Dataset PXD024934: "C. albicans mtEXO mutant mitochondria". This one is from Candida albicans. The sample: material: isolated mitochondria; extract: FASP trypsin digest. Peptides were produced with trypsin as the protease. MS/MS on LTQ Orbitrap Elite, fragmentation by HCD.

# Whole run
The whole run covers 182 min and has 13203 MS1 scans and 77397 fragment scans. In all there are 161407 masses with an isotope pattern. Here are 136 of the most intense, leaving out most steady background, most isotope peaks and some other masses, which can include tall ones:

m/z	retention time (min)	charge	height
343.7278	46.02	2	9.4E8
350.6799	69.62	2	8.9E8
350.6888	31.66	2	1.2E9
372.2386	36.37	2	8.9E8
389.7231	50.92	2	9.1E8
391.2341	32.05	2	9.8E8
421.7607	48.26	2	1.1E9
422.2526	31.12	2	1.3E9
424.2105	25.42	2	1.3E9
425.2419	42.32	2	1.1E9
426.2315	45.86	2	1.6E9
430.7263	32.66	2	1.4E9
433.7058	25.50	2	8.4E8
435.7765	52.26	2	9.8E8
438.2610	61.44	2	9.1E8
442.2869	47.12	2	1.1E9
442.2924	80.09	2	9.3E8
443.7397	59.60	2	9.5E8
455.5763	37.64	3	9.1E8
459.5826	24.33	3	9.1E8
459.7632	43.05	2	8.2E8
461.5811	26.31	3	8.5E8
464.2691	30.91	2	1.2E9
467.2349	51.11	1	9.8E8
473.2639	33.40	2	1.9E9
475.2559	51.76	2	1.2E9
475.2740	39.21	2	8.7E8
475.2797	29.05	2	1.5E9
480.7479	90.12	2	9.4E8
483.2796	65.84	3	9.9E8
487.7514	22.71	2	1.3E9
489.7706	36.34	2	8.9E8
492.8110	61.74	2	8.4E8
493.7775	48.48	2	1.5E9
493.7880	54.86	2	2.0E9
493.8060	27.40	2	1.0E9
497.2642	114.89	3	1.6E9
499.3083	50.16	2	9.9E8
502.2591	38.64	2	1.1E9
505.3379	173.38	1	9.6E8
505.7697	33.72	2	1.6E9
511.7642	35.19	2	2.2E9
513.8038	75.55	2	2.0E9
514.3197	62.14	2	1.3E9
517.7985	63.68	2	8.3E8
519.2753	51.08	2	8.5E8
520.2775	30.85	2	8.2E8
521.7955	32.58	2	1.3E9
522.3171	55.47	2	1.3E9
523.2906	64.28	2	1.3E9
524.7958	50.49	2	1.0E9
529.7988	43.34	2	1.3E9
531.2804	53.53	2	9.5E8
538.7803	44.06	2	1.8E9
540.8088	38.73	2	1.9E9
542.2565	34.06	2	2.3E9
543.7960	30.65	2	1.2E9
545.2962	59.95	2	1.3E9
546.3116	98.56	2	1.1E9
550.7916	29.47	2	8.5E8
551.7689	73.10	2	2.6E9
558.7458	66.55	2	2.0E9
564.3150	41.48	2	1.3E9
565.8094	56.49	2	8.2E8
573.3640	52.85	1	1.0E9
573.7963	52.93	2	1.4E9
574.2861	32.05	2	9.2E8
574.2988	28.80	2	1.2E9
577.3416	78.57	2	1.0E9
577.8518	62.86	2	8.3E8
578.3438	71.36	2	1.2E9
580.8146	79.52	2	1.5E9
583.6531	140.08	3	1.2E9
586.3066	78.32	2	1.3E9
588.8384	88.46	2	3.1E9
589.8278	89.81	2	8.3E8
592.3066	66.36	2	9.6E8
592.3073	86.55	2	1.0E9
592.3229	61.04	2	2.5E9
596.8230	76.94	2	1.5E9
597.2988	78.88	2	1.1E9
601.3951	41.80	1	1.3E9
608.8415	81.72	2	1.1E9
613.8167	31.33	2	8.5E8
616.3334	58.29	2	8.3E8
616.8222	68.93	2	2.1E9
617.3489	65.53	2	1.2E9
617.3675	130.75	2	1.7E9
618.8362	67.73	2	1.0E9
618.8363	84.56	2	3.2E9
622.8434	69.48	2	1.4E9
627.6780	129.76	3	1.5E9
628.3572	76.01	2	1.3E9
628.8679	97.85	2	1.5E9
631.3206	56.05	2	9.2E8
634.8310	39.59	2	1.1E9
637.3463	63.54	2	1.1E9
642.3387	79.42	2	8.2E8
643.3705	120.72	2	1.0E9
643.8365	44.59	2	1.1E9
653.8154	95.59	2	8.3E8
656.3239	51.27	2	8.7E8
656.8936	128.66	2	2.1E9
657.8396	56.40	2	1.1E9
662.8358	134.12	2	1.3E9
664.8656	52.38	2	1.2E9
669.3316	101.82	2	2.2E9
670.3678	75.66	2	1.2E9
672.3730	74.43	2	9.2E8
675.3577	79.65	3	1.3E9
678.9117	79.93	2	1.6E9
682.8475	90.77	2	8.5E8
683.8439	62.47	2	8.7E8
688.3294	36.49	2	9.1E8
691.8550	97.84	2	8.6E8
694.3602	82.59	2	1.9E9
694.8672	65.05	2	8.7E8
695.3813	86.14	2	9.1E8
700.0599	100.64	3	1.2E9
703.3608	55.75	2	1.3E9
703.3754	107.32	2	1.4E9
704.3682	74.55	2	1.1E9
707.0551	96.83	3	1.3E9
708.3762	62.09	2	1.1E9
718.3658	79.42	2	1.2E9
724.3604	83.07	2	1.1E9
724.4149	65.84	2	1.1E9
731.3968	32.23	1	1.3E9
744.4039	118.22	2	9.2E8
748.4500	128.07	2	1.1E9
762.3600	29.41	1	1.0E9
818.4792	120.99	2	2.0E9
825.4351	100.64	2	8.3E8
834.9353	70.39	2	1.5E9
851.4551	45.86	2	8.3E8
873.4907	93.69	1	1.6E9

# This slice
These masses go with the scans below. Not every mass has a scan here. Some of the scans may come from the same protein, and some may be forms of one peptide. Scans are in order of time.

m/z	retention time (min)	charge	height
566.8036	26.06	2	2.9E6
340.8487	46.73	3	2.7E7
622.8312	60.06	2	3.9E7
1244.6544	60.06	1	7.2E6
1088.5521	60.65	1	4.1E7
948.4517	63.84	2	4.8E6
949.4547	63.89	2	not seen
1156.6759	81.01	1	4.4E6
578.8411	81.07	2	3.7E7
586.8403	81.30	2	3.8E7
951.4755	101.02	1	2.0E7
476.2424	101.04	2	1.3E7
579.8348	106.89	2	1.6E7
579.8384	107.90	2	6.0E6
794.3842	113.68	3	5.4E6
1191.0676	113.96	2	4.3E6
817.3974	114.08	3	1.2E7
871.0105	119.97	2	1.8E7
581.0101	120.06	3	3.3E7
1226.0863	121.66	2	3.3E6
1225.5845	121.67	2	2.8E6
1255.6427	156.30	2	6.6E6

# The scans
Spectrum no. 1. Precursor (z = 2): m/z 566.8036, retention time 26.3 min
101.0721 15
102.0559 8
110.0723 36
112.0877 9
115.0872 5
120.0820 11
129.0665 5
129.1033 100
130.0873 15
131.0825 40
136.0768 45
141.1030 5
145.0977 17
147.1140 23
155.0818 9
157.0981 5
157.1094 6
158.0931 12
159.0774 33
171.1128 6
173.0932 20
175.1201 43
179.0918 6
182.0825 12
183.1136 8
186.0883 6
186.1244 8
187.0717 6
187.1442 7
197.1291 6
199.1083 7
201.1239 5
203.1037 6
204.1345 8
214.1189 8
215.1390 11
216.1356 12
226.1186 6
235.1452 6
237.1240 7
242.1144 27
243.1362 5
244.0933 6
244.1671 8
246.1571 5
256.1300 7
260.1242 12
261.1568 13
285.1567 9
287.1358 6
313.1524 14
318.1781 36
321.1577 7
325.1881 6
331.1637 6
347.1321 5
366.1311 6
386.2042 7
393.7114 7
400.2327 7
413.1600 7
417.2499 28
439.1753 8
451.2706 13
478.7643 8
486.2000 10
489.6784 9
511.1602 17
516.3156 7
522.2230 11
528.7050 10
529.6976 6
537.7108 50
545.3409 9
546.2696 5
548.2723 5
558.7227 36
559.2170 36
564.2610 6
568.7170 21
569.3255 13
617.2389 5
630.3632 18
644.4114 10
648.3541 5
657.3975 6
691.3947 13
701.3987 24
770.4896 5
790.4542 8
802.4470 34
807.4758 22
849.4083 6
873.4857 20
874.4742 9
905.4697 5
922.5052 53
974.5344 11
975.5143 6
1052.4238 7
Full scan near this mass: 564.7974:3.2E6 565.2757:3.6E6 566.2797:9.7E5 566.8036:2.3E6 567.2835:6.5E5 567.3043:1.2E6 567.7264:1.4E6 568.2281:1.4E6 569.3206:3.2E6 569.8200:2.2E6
Matches:
1. SATATANVVGGGK (confidence 99%)
Protein: Translation initiation factor eIF5 (TIF5, A0A1D8PNF5)
Matched peaks: y1 at 147.1140, y2 at 204.1345, y3 at 261.1568, y4 at 318.1781, y5 at 417.2499, y6 at 516.3156, y7 at 630.3632, y8 at 701.3987, y9 at 802.4470, y10 at 873.4857, y11 at 974.5344, b2 at 159.0774, b3 at 260.1242, b4 at 331.1637, y1-18 at 129.1033, y1-17 at 130.0873, y2-18 at 186.1244, y11-18^2 at 478.7643, b3-18 at 242.1144, b4-18 at 313.1524, a2 at 131.0825, internal VGG at 214.1189, internal ANV at 285.1567, internal TAN at 287.1358, internal TANV at 386.2042

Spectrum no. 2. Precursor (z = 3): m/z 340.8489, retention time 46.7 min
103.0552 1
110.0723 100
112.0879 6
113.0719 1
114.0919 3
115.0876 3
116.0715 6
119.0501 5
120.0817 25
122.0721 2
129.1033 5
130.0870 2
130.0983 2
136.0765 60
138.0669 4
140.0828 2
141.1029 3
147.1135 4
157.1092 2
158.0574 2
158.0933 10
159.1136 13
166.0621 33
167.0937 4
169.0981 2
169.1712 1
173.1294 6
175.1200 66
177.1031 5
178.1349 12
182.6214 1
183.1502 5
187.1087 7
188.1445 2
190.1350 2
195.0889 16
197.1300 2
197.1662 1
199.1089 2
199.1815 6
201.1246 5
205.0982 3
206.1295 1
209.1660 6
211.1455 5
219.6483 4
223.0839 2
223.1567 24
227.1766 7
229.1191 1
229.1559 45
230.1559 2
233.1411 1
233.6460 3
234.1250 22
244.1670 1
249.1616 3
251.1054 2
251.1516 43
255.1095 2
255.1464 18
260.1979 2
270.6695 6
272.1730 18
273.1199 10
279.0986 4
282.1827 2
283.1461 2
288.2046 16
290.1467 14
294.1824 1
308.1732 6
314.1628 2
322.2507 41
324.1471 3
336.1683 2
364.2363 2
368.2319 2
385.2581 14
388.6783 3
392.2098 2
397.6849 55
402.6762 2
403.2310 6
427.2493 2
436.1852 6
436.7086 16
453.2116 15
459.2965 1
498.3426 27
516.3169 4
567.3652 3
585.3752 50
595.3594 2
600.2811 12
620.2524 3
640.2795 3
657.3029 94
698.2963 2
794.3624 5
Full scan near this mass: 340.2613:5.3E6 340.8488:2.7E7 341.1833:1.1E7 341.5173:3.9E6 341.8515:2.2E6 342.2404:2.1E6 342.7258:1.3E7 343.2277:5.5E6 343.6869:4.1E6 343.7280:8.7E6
Matches:
1. ILHGFYDR (confidence 99%)
Protein: Translation initiation factor eIF5 (TIF5, A0A1D8PNF5)
Matched peaks: y1 at 175.1200, y2 at 290.1467, y3 at 453.2116, y4 at 600.2811, y5 at 657.3029, y6 at 794.3624, y6^2 at 397.6849, b2 at 227.1766, b3 at 364.2363, b3^2 at 182.6214, y1-18 at 157.1092, y1-17 at 158.0933, y2-17 at 273.1199, y3-17 at 436.1852, y5-17 at 640.2795, y6-18^2 at 388.6783, b2-18 at 209.1660, a2 at 199.1815, internal HG-28 at 167.0937, internal GF-28 at 177.1031, internal HG at 195.0889, internal GF at 205.0982, internal LH-28 at 223.1567, internal YD-28 at 251.1054, internal LH at 251.1516, internal YD at 279.0986, internal LHG at 308.1732, imm H at 110.0723, imm R-17 at 112.0879, imm F at 120.0817, imm Y at 136.0765

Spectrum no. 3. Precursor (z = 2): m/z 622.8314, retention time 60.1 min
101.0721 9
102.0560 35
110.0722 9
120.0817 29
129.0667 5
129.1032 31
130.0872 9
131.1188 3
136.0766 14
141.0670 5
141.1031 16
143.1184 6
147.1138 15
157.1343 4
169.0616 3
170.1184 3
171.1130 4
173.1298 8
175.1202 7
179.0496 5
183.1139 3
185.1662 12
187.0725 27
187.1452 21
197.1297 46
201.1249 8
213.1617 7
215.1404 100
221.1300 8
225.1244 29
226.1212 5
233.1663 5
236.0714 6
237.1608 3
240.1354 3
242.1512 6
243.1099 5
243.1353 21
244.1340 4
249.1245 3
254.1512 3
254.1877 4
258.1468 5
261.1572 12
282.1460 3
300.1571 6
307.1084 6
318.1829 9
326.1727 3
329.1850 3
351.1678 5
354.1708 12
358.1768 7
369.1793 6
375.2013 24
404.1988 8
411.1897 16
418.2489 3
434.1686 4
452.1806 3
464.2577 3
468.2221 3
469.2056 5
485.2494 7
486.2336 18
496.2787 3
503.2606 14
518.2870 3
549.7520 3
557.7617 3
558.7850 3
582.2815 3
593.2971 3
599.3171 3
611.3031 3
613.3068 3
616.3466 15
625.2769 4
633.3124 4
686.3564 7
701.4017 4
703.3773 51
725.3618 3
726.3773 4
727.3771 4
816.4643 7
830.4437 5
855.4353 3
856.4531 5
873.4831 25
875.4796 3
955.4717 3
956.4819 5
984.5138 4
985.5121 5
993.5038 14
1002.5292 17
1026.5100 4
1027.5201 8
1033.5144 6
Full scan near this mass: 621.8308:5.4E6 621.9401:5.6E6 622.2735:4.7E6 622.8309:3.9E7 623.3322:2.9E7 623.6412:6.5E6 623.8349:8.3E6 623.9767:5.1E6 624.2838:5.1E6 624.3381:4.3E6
Matches:
1. ELEGLSLQNNK (confidence 99%)
Protein: Translation initiation factor eIF5 (TIF5, A0A1D8PNF5)
Matched peaks: y1 at 147.1138, y2 at 261.1572, y3 at 375.2013, y4 at 503.2606, y5 at 616.3466, y6 at 703.3773, y7 at 816.4643, y8 at 873.4831, y9 at 1002.5292, b2 at 243.1353, b9 at 984.5138, y1-18 at 129.1032, y1-17 at 130.0872, y2-17 at 244.1340, y3-17 at 358.1768, y4-18 at 485.2494, y4-17 at 486.2336, y5-17 at 599.3171, y6-17 at 686.3564, y8-17 at 856.4531, b2-18 at 225.1244, b3-18 at 354.1708, b4-18 at 411.1897, b6-18 at 611.3031, a1 at 102.0560, a2 at 215.1404, internal GL-28 at 143.1184, internal EG-18 at 169.0616, internal GL at 171.1130, internal LS-28 at 173.1298, internal LS-18 at 183.1139, internal EG at 187.0725, internal LS at 201.1249, internal GLS-18 at 240.1354, internal LQ at 242.1512, internal QN at 243.1099, internal GLS at 258.1468, internal LEG-18 at 282.1460, internal LEG at 300.1571, internal SLQ at 329.1850, imm Q at 101.0721, b9 13C at 985.5121

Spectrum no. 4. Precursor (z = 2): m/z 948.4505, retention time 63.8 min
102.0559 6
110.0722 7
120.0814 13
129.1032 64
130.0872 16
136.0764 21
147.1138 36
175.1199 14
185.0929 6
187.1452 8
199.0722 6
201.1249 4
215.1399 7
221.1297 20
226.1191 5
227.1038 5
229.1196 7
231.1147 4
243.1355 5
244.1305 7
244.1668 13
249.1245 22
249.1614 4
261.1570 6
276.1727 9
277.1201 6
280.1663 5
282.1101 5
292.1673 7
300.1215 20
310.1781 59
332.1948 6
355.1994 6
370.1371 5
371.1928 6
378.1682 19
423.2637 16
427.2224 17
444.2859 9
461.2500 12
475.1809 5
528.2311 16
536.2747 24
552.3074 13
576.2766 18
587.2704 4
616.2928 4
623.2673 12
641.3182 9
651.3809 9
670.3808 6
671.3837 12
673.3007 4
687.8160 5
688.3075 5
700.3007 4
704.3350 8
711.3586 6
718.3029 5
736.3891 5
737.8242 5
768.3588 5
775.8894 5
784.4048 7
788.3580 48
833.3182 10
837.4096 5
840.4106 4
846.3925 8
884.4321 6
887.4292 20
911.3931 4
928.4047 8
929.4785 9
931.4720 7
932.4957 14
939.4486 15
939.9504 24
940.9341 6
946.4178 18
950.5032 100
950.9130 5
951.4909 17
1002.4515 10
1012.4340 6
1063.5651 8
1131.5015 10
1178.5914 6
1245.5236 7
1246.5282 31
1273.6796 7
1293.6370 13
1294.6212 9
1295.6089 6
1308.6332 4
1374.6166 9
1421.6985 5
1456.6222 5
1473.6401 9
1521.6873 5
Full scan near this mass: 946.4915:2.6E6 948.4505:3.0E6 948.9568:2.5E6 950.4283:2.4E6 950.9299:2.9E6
Matches:
1. ESNGSKDDLPSDVEIYK (confidence 99%)
Protein: Translation initiation factor eIF5 (TIF5, A0A1D8PNF5)
Matched peaks: y1 at 147.1138, y2 at 310.1781, y3 at 423.2637, y4 at 552.3074, y5 at 651.3809, y9 at 1063.5651, y10 at 1178.5914, y11 at 1293.6370, y12 at 1421.6985, y12^2 at 711.3586, y15^2 at 840.4106, b5 at 475.1809, b7 at 718.3029, b8 at 833.3182, b9 at 946.4178, b12 at 1245.5236, b12^2 at 623.2673, b14 at 1473.6401, y1-18 at 129.1032, y1-17 at 130.0872, y2-18 at 292.1673, b2-18 at 199.0722, b4-18 at 370.1371, b7-18 at 700.3007, b9-18 at 928.4047, b14-17 at 1456.6222, a1 at 102.0559, parent-18^2 at 939.4486, parent-17^2 at 939.9504, internal PSD-18 at 282.1101, internal PSD at 300.1215, internal PSDVE at 528.2311, internal PSDVEI at 641.3182, imm Y at 136.0764

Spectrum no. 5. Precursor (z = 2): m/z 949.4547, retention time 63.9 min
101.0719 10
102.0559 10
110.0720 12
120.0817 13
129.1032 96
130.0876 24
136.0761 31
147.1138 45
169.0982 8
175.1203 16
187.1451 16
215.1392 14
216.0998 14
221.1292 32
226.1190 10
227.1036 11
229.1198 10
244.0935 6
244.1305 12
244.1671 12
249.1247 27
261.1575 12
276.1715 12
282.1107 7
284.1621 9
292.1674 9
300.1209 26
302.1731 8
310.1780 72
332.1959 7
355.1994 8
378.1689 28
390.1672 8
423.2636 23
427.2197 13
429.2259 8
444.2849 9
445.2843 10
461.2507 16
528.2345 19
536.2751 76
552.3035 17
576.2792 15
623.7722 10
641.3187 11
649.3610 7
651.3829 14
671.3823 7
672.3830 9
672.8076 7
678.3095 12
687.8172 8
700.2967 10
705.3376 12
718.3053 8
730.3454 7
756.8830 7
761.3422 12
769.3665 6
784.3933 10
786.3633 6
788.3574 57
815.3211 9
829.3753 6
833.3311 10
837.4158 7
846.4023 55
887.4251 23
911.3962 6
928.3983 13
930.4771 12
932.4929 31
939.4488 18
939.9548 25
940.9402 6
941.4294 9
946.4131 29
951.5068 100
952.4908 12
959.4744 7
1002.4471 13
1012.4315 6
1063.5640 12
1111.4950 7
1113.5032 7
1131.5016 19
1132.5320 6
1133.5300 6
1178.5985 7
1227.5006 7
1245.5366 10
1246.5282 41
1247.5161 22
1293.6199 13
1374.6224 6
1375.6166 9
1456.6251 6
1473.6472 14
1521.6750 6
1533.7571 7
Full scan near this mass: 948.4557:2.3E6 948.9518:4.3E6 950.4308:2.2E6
Matches:
1. ESNGSKDDLPSDVEIYK at M+2 (confidence 99%)
Protein: Translation initiation factor eIF5 (TIF5, A0A1D8PNF5)
Matched peaks: y1 at 147.1138, y2 at 310.1780, y3 at 423.2636, y4 at 552.3035, y5 at 651.3829, y9 at 1063.5640, y10 at 1178.5985, y11 at 1293.6199, b7 at 718.3053, b8 at 833.3311, b9 at 946.4131, b12 at 1245.5366, b13^2 at 672.8076, b14 at 1473.6472, y1-18 at 129.1032, y1-17 at 130.0876, y2-18 at 292.1674, y8-18 at 932.4929, b7-18 at 700.2967, b8-18 at 815.3211, b9-18 at 928.3983, b12-18 at 1227.5006, b14-17 at 1456.6251, a1 at 102.0559, parent-18^2 at 939.4488, parent-17^2 at 939.9548, internal PSD-18 at 282.1107, internal PSD at 300.1209, internal PSDVE at 528.2345, internal PSDVEI at 641.3187, imm Y at 136.0761

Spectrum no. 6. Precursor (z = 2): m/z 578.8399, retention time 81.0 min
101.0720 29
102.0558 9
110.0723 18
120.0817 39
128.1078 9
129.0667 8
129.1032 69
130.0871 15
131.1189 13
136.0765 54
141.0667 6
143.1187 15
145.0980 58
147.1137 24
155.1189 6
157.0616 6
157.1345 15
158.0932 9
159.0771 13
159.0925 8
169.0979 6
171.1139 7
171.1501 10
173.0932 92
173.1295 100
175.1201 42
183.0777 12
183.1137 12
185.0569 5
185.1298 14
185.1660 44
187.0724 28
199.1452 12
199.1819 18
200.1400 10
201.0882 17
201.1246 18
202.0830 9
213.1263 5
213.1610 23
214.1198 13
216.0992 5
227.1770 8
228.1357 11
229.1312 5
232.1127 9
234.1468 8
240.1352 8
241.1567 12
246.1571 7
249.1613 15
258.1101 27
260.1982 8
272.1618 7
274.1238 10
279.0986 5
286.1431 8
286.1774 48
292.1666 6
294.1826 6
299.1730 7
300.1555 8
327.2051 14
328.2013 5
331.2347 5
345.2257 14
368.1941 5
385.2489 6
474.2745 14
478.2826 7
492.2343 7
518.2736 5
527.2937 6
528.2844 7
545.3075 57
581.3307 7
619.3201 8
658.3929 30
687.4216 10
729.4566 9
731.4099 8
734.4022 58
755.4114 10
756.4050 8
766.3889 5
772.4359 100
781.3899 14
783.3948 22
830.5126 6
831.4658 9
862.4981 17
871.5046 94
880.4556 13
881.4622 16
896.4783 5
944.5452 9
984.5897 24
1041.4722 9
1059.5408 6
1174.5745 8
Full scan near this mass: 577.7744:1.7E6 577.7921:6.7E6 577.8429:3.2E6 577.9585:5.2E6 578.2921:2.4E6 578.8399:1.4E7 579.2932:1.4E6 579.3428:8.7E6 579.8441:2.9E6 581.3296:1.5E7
Matches:
1. TAIVNLAEVAR (confidence 99%)
Protein: Translation initiation factor eIF5 (TIF5, A0A1D8PNF5)
Matched peaks: y1 at 175.1201, y2 at 246.1571, y3 at 345.2257, y4 at 474.2745, y5 at 545.3075, y6 at 658.3929, y7 at 772.4359, y8 at 871.5046, y9 at 984.5897, b2 at 173.0932, b3 at 286.1774, b4 at 385.2489, y1-17 at 158.0932, y2-17 at 229.1312, y3-17 at 328.2013, y5-18 at 527.2937, y5-17 at 528.2844, y7-17 at 755.4114, a2 at 145.0980, internal NLA at 299.1730, internal AEV at 300.1555, internal IVN at 327.2051, imm E at 102.0558
Likely interfering peptide: TVGEAVDYIYKEESK [z=3] - y1 at 147.1137, b2 at 201.1246, y2 at 234.1468, y4 at 492.2343, y6 at 783.3948, y7 at 896.4783, y8 at 1059.5408, y9 at 1174.5745

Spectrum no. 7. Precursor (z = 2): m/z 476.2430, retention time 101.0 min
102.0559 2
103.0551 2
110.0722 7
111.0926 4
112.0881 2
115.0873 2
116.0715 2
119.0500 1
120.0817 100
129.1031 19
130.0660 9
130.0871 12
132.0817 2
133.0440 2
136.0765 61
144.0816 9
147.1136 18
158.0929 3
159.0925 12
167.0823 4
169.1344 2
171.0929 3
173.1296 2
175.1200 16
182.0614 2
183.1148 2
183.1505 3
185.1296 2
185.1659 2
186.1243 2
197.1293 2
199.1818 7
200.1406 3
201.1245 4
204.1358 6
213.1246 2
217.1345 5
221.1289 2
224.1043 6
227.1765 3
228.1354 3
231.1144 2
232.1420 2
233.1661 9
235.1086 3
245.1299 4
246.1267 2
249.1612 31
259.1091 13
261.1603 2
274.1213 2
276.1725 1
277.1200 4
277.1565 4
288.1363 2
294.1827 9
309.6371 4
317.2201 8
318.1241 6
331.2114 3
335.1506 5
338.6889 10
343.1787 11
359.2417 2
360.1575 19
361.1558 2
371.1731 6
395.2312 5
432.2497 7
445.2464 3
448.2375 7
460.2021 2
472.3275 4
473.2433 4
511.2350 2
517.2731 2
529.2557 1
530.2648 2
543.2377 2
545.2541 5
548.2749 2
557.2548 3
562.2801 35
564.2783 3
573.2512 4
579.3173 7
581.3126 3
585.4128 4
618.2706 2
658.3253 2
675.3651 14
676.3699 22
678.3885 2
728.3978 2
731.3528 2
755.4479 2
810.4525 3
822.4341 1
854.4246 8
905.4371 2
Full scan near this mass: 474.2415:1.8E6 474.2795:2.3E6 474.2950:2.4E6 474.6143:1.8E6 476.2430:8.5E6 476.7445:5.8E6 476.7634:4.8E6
Matches:
1. (+42.01)-SFINIC(+57.02)R (confidence 99%)
Protein: Translation initiation factor eIF5 (TIF5, A0A1D8PNF5)
Matched peaks: y1 at 175.1200, y2 at 335.1506, y3 at 448.2375, y4 at 562.2801, y5 at 675.3651, y6 at 822.4341, b2 at 277.1200, y1-17 at 158.0929, y2-17 at 318.1241, y4-17 at 545.2541, b2-18 at 259.1091, a1 at 102.0559, imm R-17 at 112.0881, imm F at 120.0817, imm C(cam) at 133.0440
Likely interfering peptide: YLPFDLGK [z=2] - y1 at 147.1136, y2 at 204.1358, b2 at 277.1565, y3 at 317.2201, y4 at 432.2497, y5 at 579.3173, y6 at 676.3699

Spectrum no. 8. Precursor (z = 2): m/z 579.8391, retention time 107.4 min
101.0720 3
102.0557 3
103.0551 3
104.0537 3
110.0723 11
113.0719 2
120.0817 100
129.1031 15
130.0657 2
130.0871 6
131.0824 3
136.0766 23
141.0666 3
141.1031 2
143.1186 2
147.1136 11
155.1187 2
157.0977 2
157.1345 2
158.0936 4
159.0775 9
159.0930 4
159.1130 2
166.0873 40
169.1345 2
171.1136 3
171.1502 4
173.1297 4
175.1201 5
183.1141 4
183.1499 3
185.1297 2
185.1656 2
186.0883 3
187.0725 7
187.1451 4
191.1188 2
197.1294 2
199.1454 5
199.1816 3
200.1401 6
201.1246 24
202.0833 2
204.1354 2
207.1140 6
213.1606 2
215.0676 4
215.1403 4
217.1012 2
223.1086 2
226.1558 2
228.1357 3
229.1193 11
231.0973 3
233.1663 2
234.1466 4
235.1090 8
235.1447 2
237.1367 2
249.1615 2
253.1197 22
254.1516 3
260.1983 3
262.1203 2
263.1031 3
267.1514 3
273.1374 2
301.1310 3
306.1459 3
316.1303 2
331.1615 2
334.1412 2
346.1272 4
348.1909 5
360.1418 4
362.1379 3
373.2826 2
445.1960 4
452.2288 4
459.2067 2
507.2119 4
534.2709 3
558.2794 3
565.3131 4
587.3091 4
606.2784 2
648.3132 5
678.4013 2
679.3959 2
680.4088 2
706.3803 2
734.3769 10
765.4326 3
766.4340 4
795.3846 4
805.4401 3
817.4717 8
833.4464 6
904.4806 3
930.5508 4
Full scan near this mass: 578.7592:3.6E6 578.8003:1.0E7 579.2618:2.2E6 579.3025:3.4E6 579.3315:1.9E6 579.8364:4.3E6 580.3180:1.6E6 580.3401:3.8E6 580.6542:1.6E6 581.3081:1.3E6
Matches:
1. DLISEEVLIK (confidence 90%)
Protein: Translation initiation factor eIF5 (TIF5, A0A1D8PNF5)
Matched peaks: y1 at 147.1136, y2 at 260.1983, y3 at 373.2826, y7 at 817.4717, y8 at 930.5508, b2 at 229.1193, b5 at 558.2794, y1-18 at 129.1031, y1-17 at 130.0871, a2 at 201.1246, imm E at 102.0557

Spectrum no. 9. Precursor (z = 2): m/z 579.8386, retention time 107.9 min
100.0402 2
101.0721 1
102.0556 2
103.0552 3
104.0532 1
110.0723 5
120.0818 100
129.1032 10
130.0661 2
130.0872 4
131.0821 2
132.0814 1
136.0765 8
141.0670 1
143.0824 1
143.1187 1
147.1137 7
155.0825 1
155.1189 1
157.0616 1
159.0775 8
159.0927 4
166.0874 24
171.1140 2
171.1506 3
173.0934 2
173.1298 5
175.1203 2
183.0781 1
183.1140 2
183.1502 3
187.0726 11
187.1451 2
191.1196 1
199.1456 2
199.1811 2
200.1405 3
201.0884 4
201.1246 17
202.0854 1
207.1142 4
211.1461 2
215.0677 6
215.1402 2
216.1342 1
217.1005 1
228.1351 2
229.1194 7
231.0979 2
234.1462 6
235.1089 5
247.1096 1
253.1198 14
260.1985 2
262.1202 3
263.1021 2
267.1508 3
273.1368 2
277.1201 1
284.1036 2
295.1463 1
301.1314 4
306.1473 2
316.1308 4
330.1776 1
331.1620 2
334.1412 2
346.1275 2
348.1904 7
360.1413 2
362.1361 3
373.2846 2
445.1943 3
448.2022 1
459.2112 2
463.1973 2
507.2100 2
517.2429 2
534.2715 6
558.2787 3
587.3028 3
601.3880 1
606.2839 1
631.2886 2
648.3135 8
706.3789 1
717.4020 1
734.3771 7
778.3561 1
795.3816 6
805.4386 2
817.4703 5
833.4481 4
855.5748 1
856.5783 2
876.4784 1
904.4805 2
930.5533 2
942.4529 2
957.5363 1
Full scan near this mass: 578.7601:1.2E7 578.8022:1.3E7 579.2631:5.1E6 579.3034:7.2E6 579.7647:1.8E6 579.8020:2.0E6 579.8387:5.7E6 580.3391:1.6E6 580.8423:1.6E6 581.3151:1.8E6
The same precursor as scan 8. Recurring here: scan 8's b2, b5, y1, y2, y3, y7 and y8.
Matches:
1. DLISEEVLIK (confidence 90%)
Protein: Translation initiation factor eIF5 (TIF5, A0A1D8PNF5)
Matched peaks: y1 at 147.1137, y2 at 260.1985, y3 at 373.2846, y5 at 601.3880, y7 at 817.4703, y8 at 930.5533, b2 at 229.1194, b5 at 558.2787, y1-18 at 129.1032, y1-17 at 130.0872, a2 at 201.1246, imm E at 102.0556

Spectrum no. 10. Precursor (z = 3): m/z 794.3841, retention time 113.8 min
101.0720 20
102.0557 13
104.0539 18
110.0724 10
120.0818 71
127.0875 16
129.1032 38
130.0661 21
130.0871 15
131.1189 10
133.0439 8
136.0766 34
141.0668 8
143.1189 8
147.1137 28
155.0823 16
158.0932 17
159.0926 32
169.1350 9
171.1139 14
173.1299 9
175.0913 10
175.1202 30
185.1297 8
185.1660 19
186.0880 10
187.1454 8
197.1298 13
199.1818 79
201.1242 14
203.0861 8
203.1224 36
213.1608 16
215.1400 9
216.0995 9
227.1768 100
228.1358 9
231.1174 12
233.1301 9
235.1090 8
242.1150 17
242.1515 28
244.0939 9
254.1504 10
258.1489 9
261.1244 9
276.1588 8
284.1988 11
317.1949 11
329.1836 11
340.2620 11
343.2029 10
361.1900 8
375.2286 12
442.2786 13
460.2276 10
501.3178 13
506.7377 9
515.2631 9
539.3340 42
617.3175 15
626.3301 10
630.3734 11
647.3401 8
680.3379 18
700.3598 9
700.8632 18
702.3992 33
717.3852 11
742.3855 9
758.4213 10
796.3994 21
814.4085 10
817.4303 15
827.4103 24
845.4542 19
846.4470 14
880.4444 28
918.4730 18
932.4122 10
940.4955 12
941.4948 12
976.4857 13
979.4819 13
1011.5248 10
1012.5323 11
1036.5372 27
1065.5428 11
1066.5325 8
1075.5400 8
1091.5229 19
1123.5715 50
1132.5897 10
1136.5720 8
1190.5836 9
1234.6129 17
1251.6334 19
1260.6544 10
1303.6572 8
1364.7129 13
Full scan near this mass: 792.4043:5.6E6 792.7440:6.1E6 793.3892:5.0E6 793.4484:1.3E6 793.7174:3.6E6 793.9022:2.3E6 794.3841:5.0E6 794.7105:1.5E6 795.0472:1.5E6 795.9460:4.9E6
Matches:
1. AMEIKDDEWAVDMSQEAIAAR at M+2 (confidence 90%)
Protein: Translation initiation factor eIF5 (TIF5, A0A1D8PNF5)
Matched peaks: y1 at 175.1202, y3 at 317.1949, y5 at 501.3178, y7 at 758.4213, y8 at 845.4542, y9 at 976.4857, y10 at 1091.5229, y11 at 1190.5836, b2 at 203.0861, b8 at 932.4122, y1-17 at 158.0932, a2 at 175.0913, imm Q at 101.0720, imm E at 102.0557, imm M at 104.0539, imm W at 159.0926

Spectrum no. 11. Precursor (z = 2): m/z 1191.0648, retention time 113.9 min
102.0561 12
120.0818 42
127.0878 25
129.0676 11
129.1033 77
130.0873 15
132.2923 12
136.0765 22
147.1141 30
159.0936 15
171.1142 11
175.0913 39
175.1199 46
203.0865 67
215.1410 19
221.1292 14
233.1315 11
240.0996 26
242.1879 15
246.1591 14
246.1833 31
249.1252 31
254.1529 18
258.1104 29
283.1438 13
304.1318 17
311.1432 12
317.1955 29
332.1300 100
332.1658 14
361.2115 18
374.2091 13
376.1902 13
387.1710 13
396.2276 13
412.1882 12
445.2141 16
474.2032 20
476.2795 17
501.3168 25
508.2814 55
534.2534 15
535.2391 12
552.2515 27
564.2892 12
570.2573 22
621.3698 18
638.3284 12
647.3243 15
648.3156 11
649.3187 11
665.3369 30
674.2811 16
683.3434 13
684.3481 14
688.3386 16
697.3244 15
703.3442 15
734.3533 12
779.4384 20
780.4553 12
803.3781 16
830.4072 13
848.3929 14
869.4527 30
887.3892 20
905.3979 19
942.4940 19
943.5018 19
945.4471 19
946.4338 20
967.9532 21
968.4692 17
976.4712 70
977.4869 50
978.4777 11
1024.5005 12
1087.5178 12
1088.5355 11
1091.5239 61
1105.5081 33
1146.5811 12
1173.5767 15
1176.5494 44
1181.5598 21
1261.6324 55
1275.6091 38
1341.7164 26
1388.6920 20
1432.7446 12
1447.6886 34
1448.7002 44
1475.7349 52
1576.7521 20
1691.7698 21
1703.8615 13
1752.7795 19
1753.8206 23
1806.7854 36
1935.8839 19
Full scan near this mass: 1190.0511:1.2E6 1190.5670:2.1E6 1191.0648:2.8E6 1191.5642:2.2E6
Matches:
1. AMEIKDDEWAVDMSQEAIAAR at M+2 (confidence 99%)
Protein: Translation initiation factor eIF5 (TIF5, A0A1D8PNF5)
Matched peaks: y1 at 175.1199, y2 at 246.1591, y3 at 317.1955, y5 at 501.3168, y10 at 1091.5239, y12 at 1261.6324, y14 at 1576.7521, y15 at 1691.7698, y16 at 1806.7854, y17^2 at 967.9532, y18^2 at 1024.5005, b2 at 203.0865, b3 at 332.1300, b4 at 445.2141, b6 at 688.3386, y11-17 at 1173.5767, a2 at 175.0913, a3 at 304.1318, parent-17^2 at 1181.5598, internal EWA at 387.1710, imm E at 102.0561, imm W at 159.0936

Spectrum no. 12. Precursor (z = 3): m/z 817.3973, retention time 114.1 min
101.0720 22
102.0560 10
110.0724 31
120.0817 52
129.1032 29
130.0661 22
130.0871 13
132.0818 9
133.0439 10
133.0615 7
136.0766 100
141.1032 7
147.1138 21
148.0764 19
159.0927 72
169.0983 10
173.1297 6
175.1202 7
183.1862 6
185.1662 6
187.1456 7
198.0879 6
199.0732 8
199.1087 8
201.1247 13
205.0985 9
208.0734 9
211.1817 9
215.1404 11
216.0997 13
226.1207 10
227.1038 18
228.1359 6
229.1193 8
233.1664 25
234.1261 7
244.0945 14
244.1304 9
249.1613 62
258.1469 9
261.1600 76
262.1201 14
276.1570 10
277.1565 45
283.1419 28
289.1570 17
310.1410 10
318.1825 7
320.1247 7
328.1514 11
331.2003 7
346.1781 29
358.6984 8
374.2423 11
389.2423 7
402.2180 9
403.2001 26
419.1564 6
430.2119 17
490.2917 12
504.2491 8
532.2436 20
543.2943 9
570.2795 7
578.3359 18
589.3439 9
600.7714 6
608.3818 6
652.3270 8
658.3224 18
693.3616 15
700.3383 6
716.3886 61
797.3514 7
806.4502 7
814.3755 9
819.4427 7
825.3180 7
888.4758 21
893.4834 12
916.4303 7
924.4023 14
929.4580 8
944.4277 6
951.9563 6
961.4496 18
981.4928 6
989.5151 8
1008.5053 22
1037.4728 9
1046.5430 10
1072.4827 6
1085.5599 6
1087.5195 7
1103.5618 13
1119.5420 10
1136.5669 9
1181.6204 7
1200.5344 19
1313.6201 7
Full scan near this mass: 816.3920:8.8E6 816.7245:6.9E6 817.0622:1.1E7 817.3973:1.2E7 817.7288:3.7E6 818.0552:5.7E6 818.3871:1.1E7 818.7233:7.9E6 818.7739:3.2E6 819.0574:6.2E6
Matches:
1. YLVNGAHDSNELQDSLDGFINK at M+1 (confidence 99%)
Protein: Translation initiation factor eIF5 (TIF5, A0A1D8PNF5)
Matched peaks: y1 at 147.1138, y2 at 261.1600, y3 at 374.2423, y5 at 578.3359, y6 at 693.3616, y7 at 806.4502, y8 at 893.4834, y9 at 1008.5053, y10 at 1136.5669, y16^2 at 916.4303, y17^2 at 951.9563, b2 at 277.1565, b11 at 1200.5344, b11^2 at 600.7714, b12 at 1313.6201, y1-18 at 129.1032, y1-17 at 130.0871, y2-17 at 244.1304, y10-17 at 1119.5420, a2 at 249.1613, internal GFI at 318.1825, internal DGF at 320.1247, imm Q at 101.0720, imm E at 102.0560, imm H at 110.0724, imm F at 120.0817, imm Y at 136.0766

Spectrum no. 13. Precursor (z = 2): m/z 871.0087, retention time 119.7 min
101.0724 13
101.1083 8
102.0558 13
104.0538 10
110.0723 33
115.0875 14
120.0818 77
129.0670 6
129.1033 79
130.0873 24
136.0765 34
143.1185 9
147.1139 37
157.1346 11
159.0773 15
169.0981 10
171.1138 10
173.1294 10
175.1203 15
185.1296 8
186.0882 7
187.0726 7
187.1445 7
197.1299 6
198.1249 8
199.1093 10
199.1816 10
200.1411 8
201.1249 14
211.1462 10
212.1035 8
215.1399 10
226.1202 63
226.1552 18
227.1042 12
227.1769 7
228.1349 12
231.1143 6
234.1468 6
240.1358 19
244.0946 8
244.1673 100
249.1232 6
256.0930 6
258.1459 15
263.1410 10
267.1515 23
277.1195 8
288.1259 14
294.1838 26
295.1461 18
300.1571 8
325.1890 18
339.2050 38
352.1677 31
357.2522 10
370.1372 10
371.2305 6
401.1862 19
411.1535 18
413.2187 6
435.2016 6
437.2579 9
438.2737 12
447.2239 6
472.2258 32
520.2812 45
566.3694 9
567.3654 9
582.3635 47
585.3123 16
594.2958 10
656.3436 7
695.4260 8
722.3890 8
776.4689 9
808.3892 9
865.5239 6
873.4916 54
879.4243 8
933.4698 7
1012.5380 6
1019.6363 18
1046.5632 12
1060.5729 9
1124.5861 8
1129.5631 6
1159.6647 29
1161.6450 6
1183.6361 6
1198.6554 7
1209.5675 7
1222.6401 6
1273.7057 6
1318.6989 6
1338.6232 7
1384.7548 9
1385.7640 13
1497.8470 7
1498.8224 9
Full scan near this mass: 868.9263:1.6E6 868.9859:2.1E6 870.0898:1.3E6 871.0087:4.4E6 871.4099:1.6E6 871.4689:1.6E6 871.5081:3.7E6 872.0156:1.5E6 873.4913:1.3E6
Matches:
1. FFGLEKPNLIPQIPK (confidence 99%)
Protein: Translation initiation factor eIF5 (TIF5, A0A1D8PNF5)
Matched peaks: y1 at 147.1139, y2 at 244.1673, y3 at 357.2522, y5 at 582.3635, y9 at 1019.6363, y12^2 at 695.4260, b2 at 295.1461, b3 at 352.1677, b5 at 594.2958, b6 at 722.3890, b8 at 933.4698, b9 at 1046.5632, b10 at 1159.6647, b12 at 1384.7548, b13 at 1497.8470, y1-18 at 129.1033, y1-17 at 130.0873, y2-18 at 226.1552, a2 at 267.1515, internal GLE at 300.1571, internal PNL at 325.1890, internal IPQ at 339.2050, internal LEK at 371.2305, internal PNLI at 438.2737, internal FGLE at 447.2239, imm Q at 101.0724, imm K at 101.1083, imm E at 102.0558, imm F at 120.0818, b12 13C at 1385.7640

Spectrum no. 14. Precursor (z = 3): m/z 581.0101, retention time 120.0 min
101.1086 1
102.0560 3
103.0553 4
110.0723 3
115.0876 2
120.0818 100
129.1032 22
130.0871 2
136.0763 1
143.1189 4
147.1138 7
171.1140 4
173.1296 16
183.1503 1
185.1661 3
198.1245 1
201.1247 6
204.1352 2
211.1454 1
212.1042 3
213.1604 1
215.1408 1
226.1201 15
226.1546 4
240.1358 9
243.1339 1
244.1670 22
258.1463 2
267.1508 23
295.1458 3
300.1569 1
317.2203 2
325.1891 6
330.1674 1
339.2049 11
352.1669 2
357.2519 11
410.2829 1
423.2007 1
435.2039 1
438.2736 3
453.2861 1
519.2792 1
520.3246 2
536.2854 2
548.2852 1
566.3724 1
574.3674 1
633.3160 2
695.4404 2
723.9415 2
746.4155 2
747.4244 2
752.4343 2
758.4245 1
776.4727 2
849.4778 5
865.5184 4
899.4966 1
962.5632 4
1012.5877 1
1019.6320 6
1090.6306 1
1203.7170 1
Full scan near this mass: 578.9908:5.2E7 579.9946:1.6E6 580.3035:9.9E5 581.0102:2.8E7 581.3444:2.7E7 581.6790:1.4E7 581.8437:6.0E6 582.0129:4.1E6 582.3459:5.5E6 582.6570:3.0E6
The same neutral mass as scan 13, in a different charge state and at about the same time. The peaks in common include scan 13's b2, b3, y1, y2, y3 and y9.
Matches:
1. FFGLEKPNLIPQIPK (confidence 99%)
Protein: Translation initiation factor eIF5 (TIF5, A0A1D8PNF5)
Matched peaks: y1 at 147.1138, y2 at 244.1670, y3 at 357.2519, y9 at 1019.6320, y10^2 at 574.3674, y13^2 at 723.9415, b2 at 295.1458, b3 at 352.1669, y1-18 at 129.1032, y1-17 at 130.0871, y2-18 at 226.1546, a2 at 267.1508, internal GL-28 at 143.1189, internal GL at 171.1140, internal IP-28 at 183.1503, internal PQ-28 at 198.1245, internal IP at 211.1454, internal PN at 212.1042, internal LE-28 at 215.1408, internal PQ at 226.1201, internal EK-18 at 240.1358, internal LE at 243.1339, internal EK at 258.1463, internal GLE at 300.1569, internal PNL at 325.1891, internal IPQ at 339.2049, internal PNLI at 438.2736, internal KPNL at 453.2861, imm K at 101.1086, imm E at 102.0560, imm F at 120.0818

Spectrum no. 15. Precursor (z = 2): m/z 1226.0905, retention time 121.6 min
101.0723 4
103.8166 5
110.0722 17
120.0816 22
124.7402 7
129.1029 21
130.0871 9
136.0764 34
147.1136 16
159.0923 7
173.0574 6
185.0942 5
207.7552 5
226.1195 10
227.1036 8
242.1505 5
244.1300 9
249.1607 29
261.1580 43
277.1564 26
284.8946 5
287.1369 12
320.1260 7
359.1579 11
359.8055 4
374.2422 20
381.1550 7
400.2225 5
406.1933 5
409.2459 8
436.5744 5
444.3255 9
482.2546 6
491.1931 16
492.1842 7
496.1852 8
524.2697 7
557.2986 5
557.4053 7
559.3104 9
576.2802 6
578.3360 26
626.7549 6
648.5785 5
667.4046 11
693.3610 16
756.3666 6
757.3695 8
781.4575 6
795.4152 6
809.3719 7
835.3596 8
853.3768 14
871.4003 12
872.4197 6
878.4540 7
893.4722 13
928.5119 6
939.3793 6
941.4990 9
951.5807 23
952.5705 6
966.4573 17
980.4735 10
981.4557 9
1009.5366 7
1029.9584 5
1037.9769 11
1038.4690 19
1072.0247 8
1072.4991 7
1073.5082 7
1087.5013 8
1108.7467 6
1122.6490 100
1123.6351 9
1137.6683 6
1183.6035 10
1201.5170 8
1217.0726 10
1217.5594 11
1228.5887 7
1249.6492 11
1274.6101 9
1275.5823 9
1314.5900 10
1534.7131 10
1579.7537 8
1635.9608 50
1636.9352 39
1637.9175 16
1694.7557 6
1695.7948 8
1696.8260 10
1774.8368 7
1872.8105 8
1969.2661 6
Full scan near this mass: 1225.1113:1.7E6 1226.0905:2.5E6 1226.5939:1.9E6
Matches:
1. YLVN(+0.98)GAHDSNELQDSLDGFINK at M+1 (confidence 90%)
Protein: Translation initiation factor eIF5 (TIF5, A0A1D8PNF5)
Matched peaks: y1 at 147.1136, y2 at 261.1580, y3 at 374.2422, y5 at 578.3360, y6 at 693.3610, y8 at 893.4722, y11 at 1249.6492, y14 at 1579.7537, y15 at 1694.7557, y18^2 at 980.4735, y19^2 at 1037.9769, y20^2 at 1087.5013, b2 at 277.1564, b7 at 756.3666, b8 at 871.4003, b11 at 1201.5170, b12 at 1314.5900, b17 at 1872.8105, y1-18 at 129.1029, y1-17 at 130.0871, y2-17 at 244.1300, b8-18 at 853.3768, b19-18^2 at 1029.9584, a2 at 249.1607, parent-17^2 at 1217.0726, internal DGF at 320.1260, internal N(+0.98)GAH at 381.1550, imm Q at 101.0723, imm H at 110.0722, imm F at 120.0816, imm Y at 136.0764, b7 13C at 757.3695

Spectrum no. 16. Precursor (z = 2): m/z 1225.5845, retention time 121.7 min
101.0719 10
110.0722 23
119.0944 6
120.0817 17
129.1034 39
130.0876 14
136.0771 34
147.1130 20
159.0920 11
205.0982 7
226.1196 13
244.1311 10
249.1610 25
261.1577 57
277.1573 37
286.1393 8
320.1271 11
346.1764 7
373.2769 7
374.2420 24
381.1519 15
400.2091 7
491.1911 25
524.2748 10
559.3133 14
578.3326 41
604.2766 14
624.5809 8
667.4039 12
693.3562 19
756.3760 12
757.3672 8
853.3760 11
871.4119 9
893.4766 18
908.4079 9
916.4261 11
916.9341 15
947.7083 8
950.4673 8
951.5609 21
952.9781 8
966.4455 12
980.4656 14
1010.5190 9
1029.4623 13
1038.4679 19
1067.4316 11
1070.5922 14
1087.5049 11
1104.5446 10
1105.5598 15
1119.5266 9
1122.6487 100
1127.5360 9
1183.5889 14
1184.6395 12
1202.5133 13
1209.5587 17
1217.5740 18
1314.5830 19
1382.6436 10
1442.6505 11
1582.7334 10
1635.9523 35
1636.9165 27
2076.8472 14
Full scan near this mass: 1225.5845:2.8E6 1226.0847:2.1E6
Matches:
1. YLVN(+0.98)GAHDSNELQDSLDGFINK (confidence 95%)
Protein: Translation initiation factor eIF5 (TIF5, A0A1D8PNF5)
Matched peaks: y1 at 147.1130, y2 at 261.1577, y3 at 374.2420, y5 at 578.3326, y6 at 693.3562, y8 at 893.4766, y16^2 at 916.4261, y18^2 at 980.4656, y20^2 at 1087.5049, b2 at 277.1573, b7 at 756.3760, b8 at 871.4119, b12 at 1314.5830, b13 at 1442.6505, y1-18 at 129.1034, y1-17 at 130.0876, y2-17 at 244.1311, y10-17 at 1119.5266, y19-17^2 at 1029.4623, b8-18 at 853.3760, a2 at 249.1610, internal GF at 205.0982, internal LDG at 286.1393, internal DGF at 320.1271, internal N(+0.98)GAH at 381.1519, imm Q at 101.0719, imm H at 110.0722, imm F at 120.0817, imm Y at 136.0771, y16^2 13C at 916.9341

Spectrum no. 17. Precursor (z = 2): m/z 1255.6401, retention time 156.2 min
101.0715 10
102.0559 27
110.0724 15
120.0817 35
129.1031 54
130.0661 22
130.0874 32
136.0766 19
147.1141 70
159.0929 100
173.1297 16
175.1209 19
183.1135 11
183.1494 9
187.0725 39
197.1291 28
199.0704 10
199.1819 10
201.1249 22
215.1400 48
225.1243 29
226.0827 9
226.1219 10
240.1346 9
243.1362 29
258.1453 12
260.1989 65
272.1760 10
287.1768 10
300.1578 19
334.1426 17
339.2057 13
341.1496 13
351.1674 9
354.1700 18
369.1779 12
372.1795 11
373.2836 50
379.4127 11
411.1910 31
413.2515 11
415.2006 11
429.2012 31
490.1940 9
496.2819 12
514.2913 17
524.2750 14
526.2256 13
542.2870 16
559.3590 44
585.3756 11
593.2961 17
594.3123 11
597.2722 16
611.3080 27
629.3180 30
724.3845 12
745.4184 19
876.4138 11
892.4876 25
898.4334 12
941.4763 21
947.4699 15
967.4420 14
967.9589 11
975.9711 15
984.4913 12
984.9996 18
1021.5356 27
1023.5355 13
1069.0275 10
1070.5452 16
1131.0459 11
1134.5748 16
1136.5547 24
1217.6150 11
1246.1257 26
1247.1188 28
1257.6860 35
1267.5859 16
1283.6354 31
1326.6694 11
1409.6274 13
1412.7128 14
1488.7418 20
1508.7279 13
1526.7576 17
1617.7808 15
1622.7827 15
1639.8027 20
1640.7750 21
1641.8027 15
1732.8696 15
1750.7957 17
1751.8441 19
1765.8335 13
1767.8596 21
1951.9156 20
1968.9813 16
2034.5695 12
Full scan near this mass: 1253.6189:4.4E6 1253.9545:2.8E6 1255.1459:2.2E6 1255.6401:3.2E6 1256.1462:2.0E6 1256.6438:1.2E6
Compared with scan 3, the neutral mass is about 1265.62 Da heavier. Recurring here: that scan's b2, b9 and y1. Moved by the same mass: scan 3's y2 to 1526.7576 (y12 here), y6 to 1968.9813 (y16 here).
Matches:
1. ELEGLSLQNN(+0.98)KFDEFGEWLLK (confidence 50%)
2. ELEGLSLQNNKFDEFGEWLLK at M+1 (confidence 20%)
3. ELEGLSLQ(+0.98)NNKFDEFGEWLLK (confidence 15%)
4. ELEGLSLQN(+0.98)NKFDEFGEWLLK (confidence 5%)
The extra dalton could be deamidation or an isotope peak.
Protein: Translation initiation factor eIF5 (TIF5, A0A1D8PNF5)
Matched peaks, taking the likeliest candidate: y1 at 147.1141, y2 at 260.1989, y3 at 373.2836, y4 at 559.3590, y6 at 745.4184, y7 at 892.4876, y8 at 1021.5356, y9 at 1136.5547, y10 at 1283.6354, y12 at 1526.7576, y13 at 1640.7750, y15^2 at 941.4763, y16 at 1968.9813, y16^2 at 984.9996, y19^2 at 1134.5748, b2 at 243.1362, b3 at 372.1795, b4 at 429.2012, b5 at 542.2870, b6 at 629.3180, b9 at 984.4913, b15 at 1765.8335, b17 at 1951.9156, y1-18 at 129.1031, y1-17 at 130.0874, y12-18 at 1508.7279, y13-18 at 1622.7827, y14-17 at 1751.8441, y14-17^2 at 876.4138, y16-18^2 at 975.9711, b2-18 at 225.1243, b3-18 at 354.1700, b4-18 at 411.1910, b5-18 at 524.2750, b6-18 at 611.3080, b7-18 at 724.3845, b17-18^2 at 967.4420, b17-17^2 at 967.9589, a1 at 102.0559, a2 at 215.1400, a5 at 514.2913, parent-17^2 at 1247.1188, internal LS-28 at 173.1297, internal LS-18 at 183.1135, internal EG at 187.0725, internal LS at 201.1249, internal GLS-18 at 240.1346, internal GLS at 258.1453, internal LEG at 300.1578, internal EFG at 334.1426, imm Q at 101.0715, imm F at 120.0817, imm W at 159.0929

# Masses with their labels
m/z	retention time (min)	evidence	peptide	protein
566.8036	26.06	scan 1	SATATANVVGGGK	TIF5
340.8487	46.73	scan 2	ILHGFYDR	TIF5
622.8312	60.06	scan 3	ELEGLSLQNNK	TIF5
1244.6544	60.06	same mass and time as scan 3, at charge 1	ELEGLSLQNNK	TIF5
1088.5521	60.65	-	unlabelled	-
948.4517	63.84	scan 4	ESNGSKDDLPSDVEIYK	TIF5
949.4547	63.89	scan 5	ESNGSKDDLPSDVEIYK at M+2	TIF5
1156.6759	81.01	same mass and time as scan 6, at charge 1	TAIVNLAEVAR	TIF5
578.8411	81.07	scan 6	TAIVNLAEVAR	TIF5
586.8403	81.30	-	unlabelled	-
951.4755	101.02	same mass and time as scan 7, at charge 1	(+42.01)-SFINIC(+57.02)R	TIF5
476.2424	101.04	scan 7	(+42.01)-SFINIC(+57.02)R	TIF5
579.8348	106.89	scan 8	DLISEEVLIK	TIF5
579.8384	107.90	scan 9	DLISEEVLIK	TIF5
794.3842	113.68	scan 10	AMEIKDDEWAVDMSQEAIAAR at M+2	TIF5
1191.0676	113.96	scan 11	AMEIKDDEWAVDMSQEAIAAR at M+2	TIF5
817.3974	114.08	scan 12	YLVNGAHDSNELQDSLDGFINK at M+1	TIF5
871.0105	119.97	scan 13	FFGLEKPNLIPQIPK	TIF5
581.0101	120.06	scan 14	FFGLEKPNLIPQIPK	TIF5
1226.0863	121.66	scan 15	YLVN(+0.98)GAHDSNELQDSLDGFINK at M+1	TIF5
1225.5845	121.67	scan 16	YLVN(+0.98)GAHDSNELQDSLDGFINK	TIF5
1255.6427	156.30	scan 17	ELEGLSLQNN(+0.98)KFDEFGEWLLK (uncertain)	TIF5

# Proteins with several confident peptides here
- Scans 1, 2, 3, 4, 5, 6, 7, 8, 9, 10, 11, 12, 13, 14, 15, 16 and 17: 11 peptides of Translation initiation factor eIF5 (TIF5, A0A1D8PNF5). These scans cover residues 2-8, 35-45, 73-94, 152-164, 227-247, 250-287 and 345-377 of its 420 residues.